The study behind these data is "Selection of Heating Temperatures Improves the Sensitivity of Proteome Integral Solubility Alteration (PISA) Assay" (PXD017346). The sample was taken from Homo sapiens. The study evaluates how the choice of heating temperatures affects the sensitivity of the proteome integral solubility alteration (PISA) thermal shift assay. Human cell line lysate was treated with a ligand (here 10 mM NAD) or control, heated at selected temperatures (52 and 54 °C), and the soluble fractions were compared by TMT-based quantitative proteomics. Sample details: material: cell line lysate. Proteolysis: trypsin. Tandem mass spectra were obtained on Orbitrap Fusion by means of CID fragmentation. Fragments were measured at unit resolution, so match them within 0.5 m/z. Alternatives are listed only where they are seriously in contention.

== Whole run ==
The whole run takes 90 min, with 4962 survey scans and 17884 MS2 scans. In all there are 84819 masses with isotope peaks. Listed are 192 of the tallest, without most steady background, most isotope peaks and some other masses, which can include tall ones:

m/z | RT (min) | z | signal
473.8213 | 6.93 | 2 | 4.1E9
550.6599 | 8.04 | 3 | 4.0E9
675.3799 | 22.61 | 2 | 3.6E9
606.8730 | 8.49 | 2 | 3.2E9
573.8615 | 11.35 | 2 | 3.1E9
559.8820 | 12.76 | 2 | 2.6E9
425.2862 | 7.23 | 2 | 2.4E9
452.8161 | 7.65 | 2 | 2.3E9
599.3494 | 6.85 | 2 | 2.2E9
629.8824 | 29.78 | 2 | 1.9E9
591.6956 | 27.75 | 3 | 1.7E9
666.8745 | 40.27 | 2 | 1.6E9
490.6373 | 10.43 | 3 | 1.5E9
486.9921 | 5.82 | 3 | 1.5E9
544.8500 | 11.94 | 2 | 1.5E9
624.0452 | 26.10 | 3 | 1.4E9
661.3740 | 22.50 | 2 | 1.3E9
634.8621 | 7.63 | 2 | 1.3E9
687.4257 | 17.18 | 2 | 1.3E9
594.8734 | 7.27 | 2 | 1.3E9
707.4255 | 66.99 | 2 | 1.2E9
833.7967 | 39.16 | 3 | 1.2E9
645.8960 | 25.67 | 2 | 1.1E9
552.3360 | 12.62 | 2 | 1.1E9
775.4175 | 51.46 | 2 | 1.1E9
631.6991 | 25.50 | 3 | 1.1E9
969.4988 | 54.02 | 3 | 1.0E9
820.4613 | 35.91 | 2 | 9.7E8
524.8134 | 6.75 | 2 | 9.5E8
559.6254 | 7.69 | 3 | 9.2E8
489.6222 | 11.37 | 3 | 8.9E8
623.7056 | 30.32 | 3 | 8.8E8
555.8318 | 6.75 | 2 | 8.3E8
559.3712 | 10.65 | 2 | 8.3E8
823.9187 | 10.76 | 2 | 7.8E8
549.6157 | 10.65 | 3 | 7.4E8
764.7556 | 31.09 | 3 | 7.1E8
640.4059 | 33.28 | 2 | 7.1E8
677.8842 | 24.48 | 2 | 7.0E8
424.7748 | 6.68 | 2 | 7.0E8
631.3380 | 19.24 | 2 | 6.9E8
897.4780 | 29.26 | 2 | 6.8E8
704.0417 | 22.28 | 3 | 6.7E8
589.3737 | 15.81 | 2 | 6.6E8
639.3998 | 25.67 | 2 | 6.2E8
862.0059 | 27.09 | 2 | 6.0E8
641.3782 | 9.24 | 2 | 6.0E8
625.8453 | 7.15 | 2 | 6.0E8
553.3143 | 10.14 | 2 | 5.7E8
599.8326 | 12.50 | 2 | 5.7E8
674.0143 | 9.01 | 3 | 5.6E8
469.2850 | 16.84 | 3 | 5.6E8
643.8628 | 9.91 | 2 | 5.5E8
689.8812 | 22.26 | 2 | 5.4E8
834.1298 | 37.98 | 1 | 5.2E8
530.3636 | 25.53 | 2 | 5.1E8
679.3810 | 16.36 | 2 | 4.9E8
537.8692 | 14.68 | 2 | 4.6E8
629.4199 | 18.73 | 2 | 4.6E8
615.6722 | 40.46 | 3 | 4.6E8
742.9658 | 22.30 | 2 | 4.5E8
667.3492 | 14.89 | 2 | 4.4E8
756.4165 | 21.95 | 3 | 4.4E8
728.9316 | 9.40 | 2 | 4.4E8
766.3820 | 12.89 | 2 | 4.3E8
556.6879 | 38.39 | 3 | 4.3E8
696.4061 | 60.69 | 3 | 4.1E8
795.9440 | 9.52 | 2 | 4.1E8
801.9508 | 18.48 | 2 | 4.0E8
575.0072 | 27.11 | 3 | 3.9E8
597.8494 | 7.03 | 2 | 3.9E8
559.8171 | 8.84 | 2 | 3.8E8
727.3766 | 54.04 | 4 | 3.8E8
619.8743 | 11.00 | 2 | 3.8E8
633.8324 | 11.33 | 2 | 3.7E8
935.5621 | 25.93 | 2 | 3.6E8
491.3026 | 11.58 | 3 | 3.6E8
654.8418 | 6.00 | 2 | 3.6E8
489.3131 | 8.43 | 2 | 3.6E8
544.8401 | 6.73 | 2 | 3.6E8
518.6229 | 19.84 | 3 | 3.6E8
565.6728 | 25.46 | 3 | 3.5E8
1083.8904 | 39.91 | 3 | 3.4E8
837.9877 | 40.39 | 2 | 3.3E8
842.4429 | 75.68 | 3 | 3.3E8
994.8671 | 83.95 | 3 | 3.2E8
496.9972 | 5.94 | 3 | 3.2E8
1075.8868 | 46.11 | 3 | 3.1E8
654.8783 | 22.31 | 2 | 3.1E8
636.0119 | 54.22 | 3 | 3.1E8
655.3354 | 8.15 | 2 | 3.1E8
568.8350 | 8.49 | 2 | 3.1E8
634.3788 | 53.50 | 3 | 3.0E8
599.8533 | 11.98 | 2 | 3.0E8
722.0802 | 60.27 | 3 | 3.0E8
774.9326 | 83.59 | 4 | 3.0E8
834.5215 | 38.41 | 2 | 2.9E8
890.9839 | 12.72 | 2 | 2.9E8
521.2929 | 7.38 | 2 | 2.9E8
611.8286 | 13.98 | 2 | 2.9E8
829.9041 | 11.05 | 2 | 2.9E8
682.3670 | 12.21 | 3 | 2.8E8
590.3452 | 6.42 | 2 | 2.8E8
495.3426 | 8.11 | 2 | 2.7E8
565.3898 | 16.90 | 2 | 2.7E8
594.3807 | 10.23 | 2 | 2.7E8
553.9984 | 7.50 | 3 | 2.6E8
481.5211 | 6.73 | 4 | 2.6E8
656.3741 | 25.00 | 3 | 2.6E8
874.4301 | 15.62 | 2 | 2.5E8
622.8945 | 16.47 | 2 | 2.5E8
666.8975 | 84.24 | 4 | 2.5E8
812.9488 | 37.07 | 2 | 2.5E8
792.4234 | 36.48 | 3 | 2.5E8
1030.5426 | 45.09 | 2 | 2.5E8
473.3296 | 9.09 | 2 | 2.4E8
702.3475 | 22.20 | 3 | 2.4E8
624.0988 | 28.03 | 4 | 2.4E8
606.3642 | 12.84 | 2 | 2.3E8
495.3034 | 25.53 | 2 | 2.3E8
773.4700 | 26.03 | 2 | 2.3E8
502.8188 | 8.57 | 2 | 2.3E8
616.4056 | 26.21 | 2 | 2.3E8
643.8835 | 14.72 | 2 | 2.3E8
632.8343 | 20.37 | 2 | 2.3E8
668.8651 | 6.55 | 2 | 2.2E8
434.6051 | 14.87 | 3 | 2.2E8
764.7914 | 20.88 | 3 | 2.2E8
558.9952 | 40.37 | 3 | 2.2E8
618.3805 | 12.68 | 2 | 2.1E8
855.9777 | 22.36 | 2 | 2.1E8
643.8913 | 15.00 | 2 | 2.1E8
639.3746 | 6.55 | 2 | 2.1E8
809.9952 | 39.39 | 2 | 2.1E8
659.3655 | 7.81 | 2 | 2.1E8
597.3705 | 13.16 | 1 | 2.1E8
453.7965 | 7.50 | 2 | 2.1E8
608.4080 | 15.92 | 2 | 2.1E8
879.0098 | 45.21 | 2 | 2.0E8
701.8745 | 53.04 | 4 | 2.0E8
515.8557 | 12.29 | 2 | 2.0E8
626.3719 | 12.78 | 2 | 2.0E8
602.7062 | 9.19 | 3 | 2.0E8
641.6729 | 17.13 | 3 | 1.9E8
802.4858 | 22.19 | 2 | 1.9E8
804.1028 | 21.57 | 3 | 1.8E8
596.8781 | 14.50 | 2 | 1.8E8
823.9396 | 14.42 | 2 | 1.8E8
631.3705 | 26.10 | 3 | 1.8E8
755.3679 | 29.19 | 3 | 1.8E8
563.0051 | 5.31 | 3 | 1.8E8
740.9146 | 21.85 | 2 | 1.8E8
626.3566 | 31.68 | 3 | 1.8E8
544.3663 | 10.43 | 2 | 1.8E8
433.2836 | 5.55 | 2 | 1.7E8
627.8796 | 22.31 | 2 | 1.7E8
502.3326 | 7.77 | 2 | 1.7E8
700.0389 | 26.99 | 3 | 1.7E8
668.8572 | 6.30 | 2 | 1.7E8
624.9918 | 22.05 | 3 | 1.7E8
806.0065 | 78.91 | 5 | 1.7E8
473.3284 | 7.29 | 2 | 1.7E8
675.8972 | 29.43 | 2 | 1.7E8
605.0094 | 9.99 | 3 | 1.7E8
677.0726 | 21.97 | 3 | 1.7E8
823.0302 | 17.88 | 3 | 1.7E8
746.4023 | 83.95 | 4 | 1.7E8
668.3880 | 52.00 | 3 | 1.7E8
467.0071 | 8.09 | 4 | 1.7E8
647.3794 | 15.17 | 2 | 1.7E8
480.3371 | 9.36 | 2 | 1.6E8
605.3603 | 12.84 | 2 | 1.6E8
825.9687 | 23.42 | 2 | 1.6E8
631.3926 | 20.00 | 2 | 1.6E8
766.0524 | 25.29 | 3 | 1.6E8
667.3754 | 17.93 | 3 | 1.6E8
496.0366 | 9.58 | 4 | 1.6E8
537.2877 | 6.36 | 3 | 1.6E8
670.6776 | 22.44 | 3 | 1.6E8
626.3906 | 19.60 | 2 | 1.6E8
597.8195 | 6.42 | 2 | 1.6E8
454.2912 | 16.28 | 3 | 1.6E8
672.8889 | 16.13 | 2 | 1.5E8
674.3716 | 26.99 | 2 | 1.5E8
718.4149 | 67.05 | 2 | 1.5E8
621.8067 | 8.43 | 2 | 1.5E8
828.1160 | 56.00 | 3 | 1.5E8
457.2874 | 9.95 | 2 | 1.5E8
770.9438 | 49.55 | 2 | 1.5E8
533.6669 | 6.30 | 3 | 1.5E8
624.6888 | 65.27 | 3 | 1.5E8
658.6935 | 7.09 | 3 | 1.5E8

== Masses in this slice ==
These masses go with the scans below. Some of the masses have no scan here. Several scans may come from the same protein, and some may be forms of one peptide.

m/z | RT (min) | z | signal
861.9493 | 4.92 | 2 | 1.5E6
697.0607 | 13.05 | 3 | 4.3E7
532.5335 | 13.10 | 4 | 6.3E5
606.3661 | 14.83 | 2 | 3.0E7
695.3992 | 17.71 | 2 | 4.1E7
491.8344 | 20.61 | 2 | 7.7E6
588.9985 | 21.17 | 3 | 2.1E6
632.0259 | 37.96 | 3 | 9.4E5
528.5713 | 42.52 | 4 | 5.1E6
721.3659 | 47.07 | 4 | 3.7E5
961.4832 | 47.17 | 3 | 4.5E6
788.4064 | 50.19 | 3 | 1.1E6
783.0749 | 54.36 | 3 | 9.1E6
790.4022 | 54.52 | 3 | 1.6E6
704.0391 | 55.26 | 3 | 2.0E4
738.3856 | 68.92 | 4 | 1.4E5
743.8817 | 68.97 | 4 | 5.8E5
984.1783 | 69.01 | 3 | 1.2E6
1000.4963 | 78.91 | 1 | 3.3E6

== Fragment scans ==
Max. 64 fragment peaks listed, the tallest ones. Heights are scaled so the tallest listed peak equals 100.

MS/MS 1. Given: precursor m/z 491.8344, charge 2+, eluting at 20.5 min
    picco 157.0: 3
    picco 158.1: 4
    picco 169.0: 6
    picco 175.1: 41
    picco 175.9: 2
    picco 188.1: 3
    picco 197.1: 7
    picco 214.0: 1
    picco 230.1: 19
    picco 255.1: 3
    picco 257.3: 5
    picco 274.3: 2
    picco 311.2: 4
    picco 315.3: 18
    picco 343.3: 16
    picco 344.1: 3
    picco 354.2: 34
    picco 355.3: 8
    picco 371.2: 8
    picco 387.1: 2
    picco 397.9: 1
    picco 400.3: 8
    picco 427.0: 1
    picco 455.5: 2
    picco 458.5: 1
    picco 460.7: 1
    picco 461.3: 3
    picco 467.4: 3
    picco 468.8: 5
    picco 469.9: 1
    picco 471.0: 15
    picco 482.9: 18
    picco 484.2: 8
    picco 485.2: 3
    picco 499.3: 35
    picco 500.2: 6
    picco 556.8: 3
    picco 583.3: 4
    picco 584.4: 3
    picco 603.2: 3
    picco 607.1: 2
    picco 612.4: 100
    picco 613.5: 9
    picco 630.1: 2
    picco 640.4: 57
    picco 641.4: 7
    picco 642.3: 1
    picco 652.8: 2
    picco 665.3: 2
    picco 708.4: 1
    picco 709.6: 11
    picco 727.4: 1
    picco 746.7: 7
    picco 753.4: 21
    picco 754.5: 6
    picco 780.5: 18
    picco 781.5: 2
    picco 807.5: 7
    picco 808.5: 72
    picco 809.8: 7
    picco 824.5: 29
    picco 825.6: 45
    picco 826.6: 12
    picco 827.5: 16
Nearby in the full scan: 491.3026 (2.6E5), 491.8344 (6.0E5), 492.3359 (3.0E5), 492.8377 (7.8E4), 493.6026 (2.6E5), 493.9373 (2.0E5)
Peptide matches: {"(+229.16)-LGVLPVR": "99%"}
From: Rho guanine nucleotide exchange factor 10 (ARHGEF10, O15013)
Matched peaks: y1 175.1, y3 371.2, y5 583.3, y6 640.4, b1 343.3, b2 400.3, b3 499.3, b4 612.4, b5 709.6, b6 808.5, y1-18 157.0, y1-17 158.1, y3-17 354.2, y4-17 467.4, a1 315.3, a6 780.5, parent-18^2+ 482.9, y3-17 isotope 355.3, b3 isotope 500.2, b4 isotope 613.5, y6 isotope 641.4

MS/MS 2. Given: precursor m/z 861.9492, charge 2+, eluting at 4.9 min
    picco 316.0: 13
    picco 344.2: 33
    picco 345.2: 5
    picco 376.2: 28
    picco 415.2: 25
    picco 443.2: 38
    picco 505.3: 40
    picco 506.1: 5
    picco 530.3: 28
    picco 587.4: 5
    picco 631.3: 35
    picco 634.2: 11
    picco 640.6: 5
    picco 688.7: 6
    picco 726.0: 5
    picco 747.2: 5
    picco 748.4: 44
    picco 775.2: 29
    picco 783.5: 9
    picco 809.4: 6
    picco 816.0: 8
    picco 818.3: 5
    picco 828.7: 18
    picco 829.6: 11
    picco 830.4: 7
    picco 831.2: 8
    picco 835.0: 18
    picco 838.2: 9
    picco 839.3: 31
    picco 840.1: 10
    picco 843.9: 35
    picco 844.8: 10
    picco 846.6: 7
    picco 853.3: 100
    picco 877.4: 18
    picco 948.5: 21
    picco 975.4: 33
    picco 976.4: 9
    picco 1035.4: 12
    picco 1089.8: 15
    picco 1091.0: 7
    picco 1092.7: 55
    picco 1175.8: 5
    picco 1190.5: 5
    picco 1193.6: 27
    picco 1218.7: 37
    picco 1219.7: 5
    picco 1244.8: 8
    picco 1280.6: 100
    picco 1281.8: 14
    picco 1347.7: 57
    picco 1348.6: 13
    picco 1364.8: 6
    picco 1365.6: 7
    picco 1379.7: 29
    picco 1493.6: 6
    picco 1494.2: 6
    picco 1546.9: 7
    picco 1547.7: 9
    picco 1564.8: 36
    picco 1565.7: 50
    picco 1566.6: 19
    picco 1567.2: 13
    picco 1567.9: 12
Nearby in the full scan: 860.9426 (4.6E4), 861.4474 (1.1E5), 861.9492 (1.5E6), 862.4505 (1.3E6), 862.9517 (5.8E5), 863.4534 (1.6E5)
Peptide matches: {"(+229.16)-NVSTGSAENEEK(+229.16)": "99%"}
From: C-Jun-amino-terminal kinase-interacting protein 4 (SPAG9, O60271)
Matched peaks: y1 376.2, y2 505.3, y4 748.4, y5 877.4, y6 948.5, y7 1035.4, y8 1092.7, y9 1193.6, y10 1280.6, y11 1379.7, b1 344.2, b2 443.2, b3 530.3, b4 631.3, b7 846.6, b8 975.4, b10 1218.7, b11 1347.7, a2 415.2, a10 1190.5, parent-18^2+ 853.3, b8 isotope 976.4, b10 isotope 1219.7, y10 isotope 1281.8, b11 isotope 1348.6

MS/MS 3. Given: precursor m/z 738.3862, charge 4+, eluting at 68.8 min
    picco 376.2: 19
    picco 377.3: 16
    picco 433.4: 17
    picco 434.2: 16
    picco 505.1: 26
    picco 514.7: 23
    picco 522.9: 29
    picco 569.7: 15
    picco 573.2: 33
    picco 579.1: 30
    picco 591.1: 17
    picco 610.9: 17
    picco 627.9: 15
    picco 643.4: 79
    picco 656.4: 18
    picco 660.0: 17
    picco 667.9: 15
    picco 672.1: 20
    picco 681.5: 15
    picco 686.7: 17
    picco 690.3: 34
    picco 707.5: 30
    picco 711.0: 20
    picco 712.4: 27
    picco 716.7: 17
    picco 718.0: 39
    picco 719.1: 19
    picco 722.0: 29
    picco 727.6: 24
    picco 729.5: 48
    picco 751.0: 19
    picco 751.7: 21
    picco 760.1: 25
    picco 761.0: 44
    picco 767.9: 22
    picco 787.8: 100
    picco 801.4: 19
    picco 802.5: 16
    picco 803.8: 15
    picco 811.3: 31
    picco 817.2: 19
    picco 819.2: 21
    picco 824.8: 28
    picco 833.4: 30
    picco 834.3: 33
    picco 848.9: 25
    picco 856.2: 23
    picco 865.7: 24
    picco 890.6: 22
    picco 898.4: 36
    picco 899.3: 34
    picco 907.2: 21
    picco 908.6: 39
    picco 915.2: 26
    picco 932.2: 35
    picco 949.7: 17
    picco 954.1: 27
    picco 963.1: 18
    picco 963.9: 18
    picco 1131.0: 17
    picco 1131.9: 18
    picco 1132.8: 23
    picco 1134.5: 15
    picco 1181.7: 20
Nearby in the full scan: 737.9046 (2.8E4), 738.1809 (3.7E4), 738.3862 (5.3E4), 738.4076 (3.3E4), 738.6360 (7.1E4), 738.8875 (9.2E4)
Peptide matches: {"(+229.16)-DGNGEVLLEEFSEYIHAQVASGK(+229.16)": "90%"}
From: Peptidyl-prolyl cis-trans isomerase FKBP9 (FKBP9, O95302) (or a close relative)
Matched peaks: y1 376.2, y2 433.4, y5 690.3, y12^2+ 760.1, y13^2+ 833.4, y14^2+ 898.4, b4 573.2, b18^2+ 1131.0, y11^2+ or b11^2+ 716.7, b6 or y6-17 801.4

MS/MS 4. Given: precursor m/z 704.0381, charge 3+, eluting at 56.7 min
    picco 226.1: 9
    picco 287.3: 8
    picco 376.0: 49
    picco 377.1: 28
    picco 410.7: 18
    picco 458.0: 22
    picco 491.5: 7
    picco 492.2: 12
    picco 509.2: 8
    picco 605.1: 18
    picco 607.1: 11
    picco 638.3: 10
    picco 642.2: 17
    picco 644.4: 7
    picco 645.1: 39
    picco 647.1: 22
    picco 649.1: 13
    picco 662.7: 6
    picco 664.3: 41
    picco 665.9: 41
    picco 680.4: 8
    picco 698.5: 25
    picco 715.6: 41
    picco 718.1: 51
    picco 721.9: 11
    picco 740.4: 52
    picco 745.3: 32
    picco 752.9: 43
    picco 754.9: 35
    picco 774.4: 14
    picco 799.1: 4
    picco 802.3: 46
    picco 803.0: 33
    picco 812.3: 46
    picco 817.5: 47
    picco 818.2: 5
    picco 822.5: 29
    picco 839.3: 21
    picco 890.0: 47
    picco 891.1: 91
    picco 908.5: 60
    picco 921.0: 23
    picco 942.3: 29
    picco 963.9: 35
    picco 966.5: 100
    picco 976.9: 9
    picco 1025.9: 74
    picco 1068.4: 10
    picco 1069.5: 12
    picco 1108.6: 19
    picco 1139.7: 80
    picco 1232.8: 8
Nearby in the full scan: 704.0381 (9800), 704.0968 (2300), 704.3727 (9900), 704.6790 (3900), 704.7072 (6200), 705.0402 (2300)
Peptide matches: not identified

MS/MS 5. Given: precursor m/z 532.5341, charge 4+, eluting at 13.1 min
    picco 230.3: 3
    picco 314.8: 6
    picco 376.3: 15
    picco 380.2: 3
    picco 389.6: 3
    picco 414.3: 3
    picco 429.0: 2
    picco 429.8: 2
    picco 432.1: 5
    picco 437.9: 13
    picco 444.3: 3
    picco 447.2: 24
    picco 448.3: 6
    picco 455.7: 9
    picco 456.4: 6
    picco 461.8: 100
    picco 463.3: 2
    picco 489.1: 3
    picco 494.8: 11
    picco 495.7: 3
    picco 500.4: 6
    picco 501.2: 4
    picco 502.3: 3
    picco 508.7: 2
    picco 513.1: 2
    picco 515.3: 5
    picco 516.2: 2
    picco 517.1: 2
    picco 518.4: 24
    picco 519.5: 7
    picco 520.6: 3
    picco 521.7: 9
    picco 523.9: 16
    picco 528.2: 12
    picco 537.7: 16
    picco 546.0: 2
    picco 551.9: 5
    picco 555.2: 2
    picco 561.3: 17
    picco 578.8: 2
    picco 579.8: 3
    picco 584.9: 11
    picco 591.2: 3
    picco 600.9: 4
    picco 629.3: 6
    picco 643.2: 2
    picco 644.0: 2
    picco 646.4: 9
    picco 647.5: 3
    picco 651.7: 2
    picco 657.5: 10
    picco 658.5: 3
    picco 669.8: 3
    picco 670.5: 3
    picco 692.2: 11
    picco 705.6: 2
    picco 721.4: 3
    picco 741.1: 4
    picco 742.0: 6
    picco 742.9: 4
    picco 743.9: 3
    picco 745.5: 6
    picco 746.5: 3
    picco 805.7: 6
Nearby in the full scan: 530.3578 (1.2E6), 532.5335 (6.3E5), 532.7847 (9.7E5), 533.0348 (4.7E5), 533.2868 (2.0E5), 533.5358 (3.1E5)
Peptide matches: {"(+229.16)-TIAQGNLSNTDVQAAK(+229.16) with a calcium ion in place of two protons (+37.947 Da); the site is not settled": "90%"}
From: Cytochrome b-c1 complex subunit 2, mitochondrial (UQCRC2, P22695)
Matched peaks: y1 376.3, y2 447.2, y3 518.4, y4 646.4, y5 745.5, y9^2+ 600.9, y10^2+ 657.5, b2 444.3, b3 515.3, b11^2+ 692.2, b11^3+ 461.8, parent-18^4+ 528.2, y2 isotope 448.3, b3 isotope 516.2, y3 isotope 519.5, y4 isotope 647.5, y5 isotope 746.5

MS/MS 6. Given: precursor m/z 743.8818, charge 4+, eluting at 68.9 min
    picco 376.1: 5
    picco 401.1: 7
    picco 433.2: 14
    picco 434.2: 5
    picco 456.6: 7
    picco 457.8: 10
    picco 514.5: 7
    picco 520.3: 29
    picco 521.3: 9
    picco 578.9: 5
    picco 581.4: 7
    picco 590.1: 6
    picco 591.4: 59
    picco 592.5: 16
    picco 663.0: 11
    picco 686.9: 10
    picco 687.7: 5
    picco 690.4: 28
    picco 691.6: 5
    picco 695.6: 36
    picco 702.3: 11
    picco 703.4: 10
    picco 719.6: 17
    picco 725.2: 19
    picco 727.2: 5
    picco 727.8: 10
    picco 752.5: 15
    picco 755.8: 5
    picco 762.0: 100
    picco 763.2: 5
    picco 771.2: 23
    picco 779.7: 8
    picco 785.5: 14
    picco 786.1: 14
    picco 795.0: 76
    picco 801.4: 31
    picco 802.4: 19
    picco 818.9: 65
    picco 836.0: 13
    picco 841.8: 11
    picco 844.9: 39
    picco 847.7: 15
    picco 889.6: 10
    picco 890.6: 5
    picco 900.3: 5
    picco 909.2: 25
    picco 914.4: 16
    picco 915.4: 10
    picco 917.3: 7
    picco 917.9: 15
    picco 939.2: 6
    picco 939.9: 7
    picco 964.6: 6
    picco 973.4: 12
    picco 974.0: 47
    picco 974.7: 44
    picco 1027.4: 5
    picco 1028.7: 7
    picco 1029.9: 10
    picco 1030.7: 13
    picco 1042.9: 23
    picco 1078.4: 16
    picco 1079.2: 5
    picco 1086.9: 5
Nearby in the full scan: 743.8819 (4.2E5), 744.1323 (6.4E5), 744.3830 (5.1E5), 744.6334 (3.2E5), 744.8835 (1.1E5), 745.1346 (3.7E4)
Peptide matches: no confident match

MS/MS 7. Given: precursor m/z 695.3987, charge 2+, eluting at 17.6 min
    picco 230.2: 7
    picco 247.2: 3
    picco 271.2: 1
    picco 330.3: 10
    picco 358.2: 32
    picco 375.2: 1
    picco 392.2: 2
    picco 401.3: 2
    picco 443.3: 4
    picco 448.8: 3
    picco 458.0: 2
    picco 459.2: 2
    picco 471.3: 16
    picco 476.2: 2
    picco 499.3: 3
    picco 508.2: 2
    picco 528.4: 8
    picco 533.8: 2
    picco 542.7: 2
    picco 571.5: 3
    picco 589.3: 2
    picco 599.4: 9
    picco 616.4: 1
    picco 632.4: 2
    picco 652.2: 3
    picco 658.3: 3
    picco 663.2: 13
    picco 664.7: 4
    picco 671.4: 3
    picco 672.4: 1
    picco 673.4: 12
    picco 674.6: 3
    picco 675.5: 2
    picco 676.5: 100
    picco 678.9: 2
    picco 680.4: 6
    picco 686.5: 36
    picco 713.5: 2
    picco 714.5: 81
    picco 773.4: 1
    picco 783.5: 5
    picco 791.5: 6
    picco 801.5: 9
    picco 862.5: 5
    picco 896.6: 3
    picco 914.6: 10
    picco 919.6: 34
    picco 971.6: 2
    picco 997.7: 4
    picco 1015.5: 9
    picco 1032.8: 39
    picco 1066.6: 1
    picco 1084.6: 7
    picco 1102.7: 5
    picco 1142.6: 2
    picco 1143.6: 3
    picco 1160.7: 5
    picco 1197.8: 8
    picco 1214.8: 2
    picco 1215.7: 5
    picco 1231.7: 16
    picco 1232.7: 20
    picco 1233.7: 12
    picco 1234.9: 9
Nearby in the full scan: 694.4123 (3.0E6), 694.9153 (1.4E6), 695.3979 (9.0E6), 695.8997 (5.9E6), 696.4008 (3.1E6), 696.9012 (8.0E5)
Peptide matches: {"(+229.16)-QLGADSLTSLR": "99%"}
From: Transcription factor BTF3 (BTF3, P20290) (or a close relative)
Matched peaks: y4 476.2, y5 589.3, y6 676.5, y7 791.5, y8 862.5, y9 919.6, y10 1032.8, b1 358.2, b2 471.3, b3 528.4, b4 599.4, b5 714.5, b6 801.5, b7 914.6, b8 1015.5, b9 1102.7, b10 1215.7, y2-17 271.2, b6-18 783.5, b7-18 896.6, b8-18 997.7, b9-18 1084.6, b10-18 1197.8, a1 330.3, a2 443.3, parent-18^2+ 686.5

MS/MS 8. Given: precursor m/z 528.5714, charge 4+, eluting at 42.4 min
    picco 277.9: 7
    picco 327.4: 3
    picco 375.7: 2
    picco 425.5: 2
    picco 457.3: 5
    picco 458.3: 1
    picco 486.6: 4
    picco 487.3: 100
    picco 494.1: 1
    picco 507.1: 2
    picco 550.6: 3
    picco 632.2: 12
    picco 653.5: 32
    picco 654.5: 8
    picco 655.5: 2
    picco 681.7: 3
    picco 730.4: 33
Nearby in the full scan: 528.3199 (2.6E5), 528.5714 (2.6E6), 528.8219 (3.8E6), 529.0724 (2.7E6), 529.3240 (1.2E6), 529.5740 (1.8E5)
Peptide matches: {"(+229.16)-NLPVPVYLRPLDEK(+229.16)": "90%"}
From: C-Jun-amino-terminal kinase-interacting protein 4 (SPAG9, O60271)
Matched peaks: y7^2+ 550.6, y8^2+ 632.2, y10^2+ 730.4, y10^3+ 487.3, b2 457.3, b4 653.5, b4^2+ 327.4, b5^2+ 375.7, b2 isotope 458.3, b4 isotope 654.5

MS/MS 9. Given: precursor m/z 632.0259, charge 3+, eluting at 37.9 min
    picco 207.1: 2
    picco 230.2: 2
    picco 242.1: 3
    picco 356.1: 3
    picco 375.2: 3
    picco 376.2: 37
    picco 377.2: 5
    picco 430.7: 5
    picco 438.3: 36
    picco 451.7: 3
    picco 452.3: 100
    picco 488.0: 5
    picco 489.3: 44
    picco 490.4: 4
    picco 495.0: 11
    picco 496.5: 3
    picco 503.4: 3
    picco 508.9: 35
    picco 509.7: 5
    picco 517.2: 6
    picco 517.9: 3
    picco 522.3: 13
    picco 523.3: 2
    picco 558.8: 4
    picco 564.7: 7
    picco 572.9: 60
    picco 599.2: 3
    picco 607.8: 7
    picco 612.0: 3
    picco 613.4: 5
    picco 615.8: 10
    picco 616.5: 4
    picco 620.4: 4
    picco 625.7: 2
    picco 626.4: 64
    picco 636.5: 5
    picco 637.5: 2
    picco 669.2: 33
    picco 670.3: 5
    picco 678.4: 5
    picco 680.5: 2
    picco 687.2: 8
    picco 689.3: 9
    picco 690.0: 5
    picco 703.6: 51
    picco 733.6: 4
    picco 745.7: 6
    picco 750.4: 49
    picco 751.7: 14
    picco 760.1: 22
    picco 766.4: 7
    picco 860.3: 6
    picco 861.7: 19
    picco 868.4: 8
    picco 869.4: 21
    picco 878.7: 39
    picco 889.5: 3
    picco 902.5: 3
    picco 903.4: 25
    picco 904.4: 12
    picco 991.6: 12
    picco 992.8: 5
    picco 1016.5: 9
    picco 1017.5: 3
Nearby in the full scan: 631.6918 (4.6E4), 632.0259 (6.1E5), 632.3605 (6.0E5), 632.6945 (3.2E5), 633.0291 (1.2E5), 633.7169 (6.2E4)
Peptide matches: {"(+229.16)-YEFPHLQNFIK(+229.16)": "99%"}
From: Bis(5'-adenosyl)-triphosphatase ENPP4 (ENPP4, Q9Y6X5)
Matched peaks: y1 376.2, y2 489.3, y3 636.5, y4 750.4, y5 878.7, y6 991.6, y6^2+ 496.5, y8^2+ 613.4, y9^2+ 687.2, y10^2+ 751.7, b2 522.3, b3 669.2, b4 766.4, b5 903.4, b5^2+ 452.3, b6 1016.5, b6^2+ 508.9, b7^2+ 572.9, b9^2+ 703.6, b10^2+ 760.1, y1 isotope 377.2, y2 isotope 490.4, b2 isotope 523.3, y3 isotope 637.5, b3 isotope 670.3, b5 isotope 904.4, b6 isotope 1017.5

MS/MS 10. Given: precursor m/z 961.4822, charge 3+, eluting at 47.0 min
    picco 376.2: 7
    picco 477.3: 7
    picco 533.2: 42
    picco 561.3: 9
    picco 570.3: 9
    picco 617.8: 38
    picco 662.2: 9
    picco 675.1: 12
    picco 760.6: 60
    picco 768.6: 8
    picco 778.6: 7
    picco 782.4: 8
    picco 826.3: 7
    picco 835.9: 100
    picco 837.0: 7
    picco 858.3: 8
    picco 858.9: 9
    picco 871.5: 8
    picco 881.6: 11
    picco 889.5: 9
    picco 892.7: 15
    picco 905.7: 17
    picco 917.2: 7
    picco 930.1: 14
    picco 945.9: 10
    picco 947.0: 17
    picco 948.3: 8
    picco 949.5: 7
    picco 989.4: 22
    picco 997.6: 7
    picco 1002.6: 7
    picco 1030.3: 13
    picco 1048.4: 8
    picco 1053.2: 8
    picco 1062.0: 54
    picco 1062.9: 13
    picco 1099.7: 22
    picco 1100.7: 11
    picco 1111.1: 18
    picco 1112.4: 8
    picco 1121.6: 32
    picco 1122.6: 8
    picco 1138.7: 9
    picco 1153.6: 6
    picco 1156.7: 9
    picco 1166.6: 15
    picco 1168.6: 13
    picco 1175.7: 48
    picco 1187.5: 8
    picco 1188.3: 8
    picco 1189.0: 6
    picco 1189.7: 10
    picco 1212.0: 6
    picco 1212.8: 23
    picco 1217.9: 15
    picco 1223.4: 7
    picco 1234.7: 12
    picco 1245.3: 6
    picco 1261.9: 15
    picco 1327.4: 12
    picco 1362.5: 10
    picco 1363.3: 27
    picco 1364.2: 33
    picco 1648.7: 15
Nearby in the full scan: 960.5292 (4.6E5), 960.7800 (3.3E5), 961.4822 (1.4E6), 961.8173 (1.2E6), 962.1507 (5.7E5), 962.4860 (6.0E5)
Peptide matches: {"(+229.16)-MGDEGGESELLGEDLPLEPSVTK(+229.16) with a sodium ion in place of a proton (+21.982 Da) (unlocalised)": "90%"}
From: C-Jun-amino-terminal kinase-interacting protein 4 (SPAG9, O60271)
Matched peaks: y1 376.2, y2 477.3, y5 760.6, y6 889.5, y7 1002.6, y8 1099.7, y9 1212.8, y12^2+ 768.6, y13 1648.7, y14^2+ 881.6, y20^2+ 1175.7, y22^2+ 1261.9, b3 533.2, b4 662.2, b7 905.7, b9 1121.6, b9^2+ 561.3, b10 1234.7, b10^2+ 617.8, b13^2+ 778.6, b14^2+ 835.9, b15^2+ 892.7, b17^2+ 997.6, b18^2+ 1062.0, y6-18 871.5, y20-18^2+ 1166.6, b18-18^2+ 1053.2, b22-18^2+ 1245.3, y8 isotope 1100.7, b9 isotope 1122.6

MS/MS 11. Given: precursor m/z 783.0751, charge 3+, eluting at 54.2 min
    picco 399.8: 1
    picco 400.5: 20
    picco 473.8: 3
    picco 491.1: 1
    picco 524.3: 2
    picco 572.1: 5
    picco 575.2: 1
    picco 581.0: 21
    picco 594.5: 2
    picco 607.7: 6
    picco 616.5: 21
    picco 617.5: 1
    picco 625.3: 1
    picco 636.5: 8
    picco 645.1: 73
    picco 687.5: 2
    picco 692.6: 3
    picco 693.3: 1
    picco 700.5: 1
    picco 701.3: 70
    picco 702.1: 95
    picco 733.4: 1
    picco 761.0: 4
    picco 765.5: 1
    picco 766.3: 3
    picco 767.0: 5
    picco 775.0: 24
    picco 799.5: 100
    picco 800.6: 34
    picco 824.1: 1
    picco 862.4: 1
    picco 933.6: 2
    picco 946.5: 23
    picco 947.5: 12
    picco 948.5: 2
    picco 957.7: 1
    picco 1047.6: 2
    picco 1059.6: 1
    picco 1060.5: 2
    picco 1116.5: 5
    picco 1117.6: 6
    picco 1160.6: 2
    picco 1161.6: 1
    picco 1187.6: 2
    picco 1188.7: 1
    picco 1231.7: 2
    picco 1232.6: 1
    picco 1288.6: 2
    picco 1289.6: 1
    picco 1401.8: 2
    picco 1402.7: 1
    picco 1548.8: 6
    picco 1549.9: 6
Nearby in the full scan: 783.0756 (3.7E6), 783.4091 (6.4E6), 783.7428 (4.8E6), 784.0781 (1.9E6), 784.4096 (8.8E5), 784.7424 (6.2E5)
Peptide matches: {"(+229.16)-TLMSAEANLAGLFPPNGMQR": "99%"}
From: Lysosomal acid phosphatase (ACP2, P11117)
Matched peaks: y7 799.5, y7^2+ 400.5, y8 946.5, y8^2+ 473.8, y10 1116.5, y11 1187.6, b8^2+ 524.3, b9 1160.6, b9^2+ 581.0, b10 1231.7, b10^2+ 616.5, b11 1288.6, b11^2+ 645.1, b12 1401.8, b12^2+ 701.3, b13 1548.8, b13^2+ 775.0, b12-18^2+ 692.6, y7 isotope 800.6, y8 isotope 947.5, b9 isotope 1161.6, y11 isotope 1188.7, b10 isotope 1232.6, b11 isotope 1289.6, b12 isotope 1402.7, b13 isotope 1549.9

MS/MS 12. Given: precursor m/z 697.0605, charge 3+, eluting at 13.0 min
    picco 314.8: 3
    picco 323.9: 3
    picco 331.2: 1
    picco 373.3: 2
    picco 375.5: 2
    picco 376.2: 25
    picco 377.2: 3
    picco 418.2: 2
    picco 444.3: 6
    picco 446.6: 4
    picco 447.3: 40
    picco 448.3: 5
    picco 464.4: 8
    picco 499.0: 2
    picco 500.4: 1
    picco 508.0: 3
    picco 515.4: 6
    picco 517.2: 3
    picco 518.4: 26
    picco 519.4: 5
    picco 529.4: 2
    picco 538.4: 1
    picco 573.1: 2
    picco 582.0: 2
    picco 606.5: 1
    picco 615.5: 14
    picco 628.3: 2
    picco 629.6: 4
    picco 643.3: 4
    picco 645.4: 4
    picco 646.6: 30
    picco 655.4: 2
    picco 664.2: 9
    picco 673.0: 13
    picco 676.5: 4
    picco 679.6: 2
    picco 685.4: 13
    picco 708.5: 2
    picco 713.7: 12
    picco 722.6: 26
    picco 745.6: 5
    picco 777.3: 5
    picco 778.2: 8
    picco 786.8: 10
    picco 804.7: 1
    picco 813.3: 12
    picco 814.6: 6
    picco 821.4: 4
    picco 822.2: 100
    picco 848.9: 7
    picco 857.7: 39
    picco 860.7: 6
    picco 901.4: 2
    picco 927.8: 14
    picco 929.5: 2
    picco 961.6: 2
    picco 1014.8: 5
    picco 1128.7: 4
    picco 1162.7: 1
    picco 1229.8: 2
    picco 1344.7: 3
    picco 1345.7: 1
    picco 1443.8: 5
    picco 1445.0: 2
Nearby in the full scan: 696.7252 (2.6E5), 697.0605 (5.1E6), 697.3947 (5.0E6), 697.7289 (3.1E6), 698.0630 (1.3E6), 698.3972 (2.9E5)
Against scan 5, this peptide measures about 37.95 Da lighter. Shared peaks include that scan's b2, b3, y1, y2, y3, y4 and y5. Shifted by that mass, divided by the ion's charge: that scan's b11^2+ to 673.0, y9^2+ to 582.0.
Peptide matches: {"(+229.16)-TIAQGNLSNTDVQAAK(+229.16)": "99%"}
From: Cytochrome b-c1 complex subunit 2, mitochondrial (UQCRC2, P22695)
Matched peaks: y1 376.2, y2 447.3, y3 518.4, y4 646.6, y4^2+ 323.9, y5 745.6, y6 860.7, y9 1162.7, y9^2+ 582.0, b2 444.3, b3 515.4, b4 643.3, b6 814.6, b7 927.8, b8 1014.8, b8^2+ 508.0, b9 1128.7, b10 1229.8, b11 1344.7, b11^2+ 673.0, b12 1443.8, b12^2+ 722.6, b13^2+ 786.8, b14^2+ 822.2, b15^2+ 857.7, y9-18^2+ 573.1, b11-18^2+ 664.2, b12-18^2+ 713.7, b14-18^2+ 813.3, b10^2+ or a4 615.5, y1 isotope 377.2, y2 isotope 448.3, y3 isotope 519.4, b11 isotope 1345.7, b12 isotope 1445.0

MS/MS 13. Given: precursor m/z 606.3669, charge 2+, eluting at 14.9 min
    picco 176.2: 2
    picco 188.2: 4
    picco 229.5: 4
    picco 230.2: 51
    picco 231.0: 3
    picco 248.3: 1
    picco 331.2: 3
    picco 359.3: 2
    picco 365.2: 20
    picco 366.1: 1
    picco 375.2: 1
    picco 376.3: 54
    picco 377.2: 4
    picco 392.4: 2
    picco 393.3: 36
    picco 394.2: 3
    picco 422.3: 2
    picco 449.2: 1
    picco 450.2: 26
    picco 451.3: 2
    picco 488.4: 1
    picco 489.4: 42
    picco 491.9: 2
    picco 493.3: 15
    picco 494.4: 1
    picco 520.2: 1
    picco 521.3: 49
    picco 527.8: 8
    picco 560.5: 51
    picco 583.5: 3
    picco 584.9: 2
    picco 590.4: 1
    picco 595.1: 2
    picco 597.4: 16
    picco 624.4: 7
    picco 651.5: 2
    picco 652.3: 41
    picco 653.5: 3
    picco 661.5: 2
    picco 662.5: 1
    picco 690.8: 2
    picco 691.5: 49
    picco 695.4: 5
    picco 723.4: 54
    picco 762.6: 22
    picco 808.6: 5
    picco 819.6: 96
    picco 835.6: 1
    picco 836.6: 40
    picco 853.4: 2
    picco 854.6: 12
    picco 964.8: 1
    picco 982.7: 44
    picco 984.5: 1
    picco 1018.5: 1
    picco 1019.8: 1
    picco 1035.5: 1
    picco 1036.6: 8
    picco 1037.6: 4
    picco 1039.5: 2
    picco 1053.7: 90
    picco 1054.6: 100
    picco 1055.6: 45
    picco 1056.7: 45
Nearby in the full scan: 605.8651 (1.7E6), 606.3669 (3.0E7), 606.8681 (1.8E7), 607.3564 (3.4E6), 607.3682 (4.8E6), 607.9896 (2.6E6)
Peptide matches: {"(+229.16)-YGAMALK(+229.16)": "99%"}
From: tRNA (guanine(26)-N(2))-dimethyltransferase (TRMT1, Q9NXH9)
Matched peaks: y1 376.3, y2 489.4, y3 560.5, y4 691.5, y5 762.6, y6 819.6, b1 393.3, b2 450.2, b3 521.3, b4 652.3, b5 723.4, b6 836.6, y1-17 359.3, a1 365.2, a2 422.3, a3 493.3, a4 624.4, a5 695.4, a6 808.6, parent-18^2+ 597.4, y1 isotope 377.2, b1 isotope 394.2, b2 isotope 451.3, b4 isotope 653.5

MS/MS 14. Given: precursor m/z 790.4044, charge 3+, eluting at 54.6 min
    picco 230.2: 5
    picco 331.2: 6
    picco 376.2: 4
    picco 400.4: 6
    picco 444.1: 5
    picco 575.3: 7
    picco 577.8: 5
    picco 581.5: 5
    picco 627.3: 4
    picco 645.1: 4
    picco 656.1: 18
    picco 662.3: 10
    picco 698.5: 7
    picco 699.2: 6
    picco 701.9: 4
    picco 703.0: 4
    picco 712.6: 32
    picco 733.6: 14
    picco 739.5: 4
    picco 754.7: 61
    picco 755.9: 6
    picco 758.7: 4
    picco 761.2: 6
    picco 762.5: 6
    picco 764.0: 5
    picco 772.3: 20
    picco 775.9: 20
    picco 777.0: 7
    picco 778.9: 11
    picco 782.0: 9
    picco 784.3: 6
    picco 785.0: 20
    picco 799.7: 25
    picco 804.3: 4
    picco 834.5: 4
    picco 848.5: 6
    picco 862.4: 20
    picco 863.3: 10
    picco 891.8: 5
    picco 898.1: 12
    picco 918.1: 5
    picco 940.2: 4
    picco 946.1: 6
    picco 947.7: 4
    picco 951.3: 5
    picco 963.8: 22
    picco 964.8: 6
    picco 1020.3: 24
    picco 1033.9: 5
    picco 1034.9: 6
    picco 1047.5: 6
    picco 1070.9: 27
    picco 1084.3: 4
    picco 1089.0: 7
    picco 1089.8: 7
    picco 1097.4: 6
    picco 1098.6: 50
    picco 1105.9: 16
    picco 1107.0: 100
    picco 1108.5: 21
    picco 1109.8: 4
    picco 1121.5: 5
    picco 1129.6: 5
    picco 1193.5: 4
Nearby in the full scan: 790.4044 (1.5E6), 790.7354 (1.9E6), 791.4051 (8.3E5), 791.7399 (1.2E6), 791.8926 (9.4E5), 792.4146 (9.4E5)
Peptide matches: not identified

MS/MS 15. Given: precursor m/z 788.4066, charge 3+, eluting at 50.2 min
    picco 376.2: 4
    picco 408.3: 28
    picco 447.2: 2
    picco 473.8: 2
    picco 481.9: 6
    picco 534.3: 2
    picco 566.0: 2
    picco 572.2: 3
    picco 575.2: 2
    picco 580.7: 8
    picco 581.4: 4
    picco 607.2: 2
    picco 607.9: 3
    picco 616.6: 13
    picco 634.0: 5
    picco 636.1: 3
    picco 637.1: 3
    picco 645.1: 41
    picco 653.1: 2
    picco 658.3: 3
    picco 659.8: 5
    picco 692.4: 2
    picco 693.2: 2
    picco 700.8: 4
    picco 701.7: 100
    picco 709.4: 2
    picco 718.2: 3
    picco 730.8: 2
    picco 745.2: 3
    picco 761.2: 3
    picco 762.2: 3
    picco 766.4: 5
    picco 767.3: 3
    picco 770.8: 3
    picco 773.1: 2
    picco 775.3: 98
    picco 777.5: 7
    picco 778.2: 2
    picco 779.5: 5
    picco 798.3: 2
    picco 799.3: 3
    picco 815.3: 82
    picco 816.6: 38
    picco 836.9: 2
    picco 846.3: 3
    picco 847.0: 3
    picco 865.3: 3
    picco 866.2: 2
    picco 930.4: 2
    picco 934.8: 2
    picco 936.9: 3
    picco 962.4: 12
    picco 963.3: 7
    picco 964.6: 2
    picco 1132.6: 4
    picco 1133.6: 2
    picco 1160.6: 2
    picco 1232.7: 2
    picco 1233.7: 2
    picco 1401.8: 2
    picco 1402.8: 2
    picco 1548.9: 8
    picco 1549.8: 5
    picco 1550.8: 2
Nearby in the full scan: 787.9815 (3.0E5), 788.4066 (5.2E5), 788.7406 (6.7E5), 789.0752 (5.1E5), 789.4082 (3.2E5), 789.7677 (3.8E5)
Relative to scan 11, this peptide measures about 15.99 Da heavier. Recurring here: that scan's b9, b9^2+, b10^2+, b11^2+, b12, b12^2+, b13 and b13^2+. Moved by the same mass, divided by the ion's charge: that scan's y7 to 815.3, y7^2+ to 408.3, y8 to 962.4, y8^2+ to 481.9.
Peptide matches: {"(+229.16)-TLMSAEANLAGLFPPNGM(+15.99)QR": "90%"}
From: Lysosomal acid phosphatase (ACP2, P11117)
Matched peaks: y6 718.2, y7 815.3, y7^2+ 408.3, y8 962.4, y8^2+ 481.9, b9 1160.6, b9^2+ 580.7, b10^2+ 616.6, b11^2+ 645.1, b12 1401.8, b12^2+ 701.7, b13 1548.9, b13^2+ 775.3, y7-17 798.3, b12-18^2+ 692.4, y8 isotope 963.3, b12 isotope 1402.8, b13 isotope 1549.8

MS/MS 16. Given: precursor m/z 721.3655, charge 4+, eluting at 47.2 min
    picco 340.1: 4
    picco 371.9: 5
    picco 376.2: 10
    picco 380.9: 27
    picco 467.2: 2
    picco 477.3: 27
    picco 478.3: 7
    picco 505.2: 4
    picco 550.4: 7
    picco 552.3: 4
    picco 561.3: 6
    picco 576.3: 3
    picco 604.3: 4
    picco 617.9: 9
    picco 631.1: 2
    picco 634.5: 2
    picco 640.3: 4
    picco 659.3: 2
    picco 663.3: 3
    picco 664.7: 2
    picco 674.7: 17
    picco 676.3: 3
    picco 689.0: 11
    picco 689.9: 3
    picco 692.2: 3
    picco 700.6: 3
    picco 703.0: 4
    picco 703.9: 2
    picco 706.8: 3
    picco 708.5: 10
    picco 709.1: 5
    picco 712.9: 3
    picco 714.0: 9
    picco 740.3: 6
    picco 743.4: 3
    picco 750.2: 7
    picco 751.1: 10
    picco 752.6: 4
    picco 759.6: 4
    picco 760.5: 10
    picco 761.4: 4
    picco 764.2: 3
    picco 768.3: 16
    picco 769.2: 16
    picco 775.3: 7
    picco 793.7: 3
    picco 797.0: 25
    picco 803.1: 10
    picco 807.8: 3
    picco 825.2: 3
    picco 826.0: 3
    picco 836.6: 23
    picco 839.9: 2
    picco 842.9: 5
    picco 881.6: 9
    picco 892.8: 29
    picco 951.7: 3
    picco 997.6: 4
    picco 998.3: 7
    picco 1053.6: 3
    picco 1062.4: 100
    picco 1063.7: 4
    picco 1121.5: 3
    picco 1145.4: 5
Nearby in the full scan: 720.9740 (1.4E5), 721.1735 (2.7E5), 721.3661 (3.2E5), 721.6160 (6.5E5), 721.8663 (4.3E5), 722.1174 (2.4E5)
Same neutral mass as scan 10, at another charge and at about the same time. A modification may sit on another residue here, which would move the fragments between the two sites. Recurring here: that scan's b18^2+, y1, y2, y5 and y12^2+.
Peptide matches: {"(+229.16)-MGDEGGESELLGEDLPLEPSVTK(+229.16), carrying a sodium ion in place of a proton (+21.982 Da) at an undetermined site": "90%"}
From: C-Jun-amino-terminal kinase-interacting protein 4 (SPAG9, O60271)
Matched peaks: y1 376.2, y2 477.3, y3 576.3, y4 663.3, y5 760.5, y5^2+ 380.9, y12^2+ 768.3, b11^2+ 674.7, b18^2+ 1062.4, y5-17 743.4, a3 505.2, y9^2+ or b10^2+ 617.9, y14^2+ or b15^2+ 881.6, y2 isotope 478.3, y5 isotope 761.4

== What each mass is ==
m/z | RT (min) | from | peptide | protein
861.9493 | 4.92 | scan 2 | (+229.16)-NVSTGSAENEEK(+229.16) | SPAG9
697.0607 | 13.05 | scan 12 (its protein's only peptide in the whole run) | (+229.16)-TIAQGNLSNTDVQAAK(+229.16) | UQCRC2 (rests on one peptide)
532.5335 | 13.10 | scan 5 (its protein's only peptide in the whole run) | (+229.16)-TIAQGNLSNTDVQAAK(+229.16) with a calcium ion in place of two protons (+37.947 Da) (unlocalised) | UQCRC2 (rests on one peptide)
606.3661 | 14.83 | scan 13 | (+229.16)-YGAMALK(+229.16) | TRMT1
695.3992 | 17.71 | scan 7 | (+229.16)-QLGADSLTSLR | BTF3 (or a close relative)
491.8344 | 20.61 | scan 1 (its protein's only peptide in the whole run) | (+229.16)-LGVLPVR | ARHGEF10 (rests on one peptide)
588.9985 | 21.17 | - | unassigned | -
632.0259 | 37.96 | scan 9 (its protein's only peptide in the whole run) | (+229.16)-YEFPHLQNFIK(+229.16) | ENPP4 (rests on one peptide)
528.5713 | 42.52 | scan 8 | (+229.16)-NLPVPVYLRPLDEK(+229.16) | SPAG9
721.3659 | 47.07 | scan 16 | (+229.16)-MGDEGGESELLGEDLPLEPSVTK(+229.16) + a sodium ion in place of a proton (+21.982 Da) (site open) | SPAG9
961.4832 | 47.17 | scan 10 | (+229.16)-MGDEGGESELLGEDLPLEPSVTK(+229.16), carrying a sodium ion in place of a proton (+21.982 Da) at an undetermined site | SPAG9
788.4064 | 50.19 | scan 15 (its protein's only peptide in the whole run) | (+229.16)-TLMSAEANLAGLFPPNGM(+15.99)QR | ACP2 (rests on one peptide)
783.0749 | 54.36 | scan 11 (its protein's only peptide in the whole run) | (+229.16)-TLMSAEANLAGLFPPNGMQR | ACP2 (rests on one peptide)
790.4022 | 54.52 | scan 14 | unassigned | -
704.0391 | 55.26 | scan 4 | unassigned | -
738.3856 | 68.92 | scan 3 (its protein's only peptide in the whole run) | (+229.16)-DGNGEVLLEEFSEYIHAQVASGK(+229.16) | FKBP9 (or a close relative) (rests on one peptide)
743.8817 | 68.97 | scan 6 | unassigned | -
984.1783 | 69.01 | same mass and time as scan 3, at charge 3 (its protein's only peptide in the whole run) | (+229.16)-DGNGEVLLEEFSEYIHAQVASGK(+229.16) | FKBP9 (or a close relative) (rests on one peptide)
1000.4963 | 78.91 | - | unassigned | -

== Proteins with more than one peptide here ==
- Scans 2, 8, 10 and 16: 3 peptides of C-Jun-amino-terminal kinase-interacting protein 4 (SPAG9, O60271). These scans cover residues 327-338, 668-681 and 1283-1305 of its 1321 residues.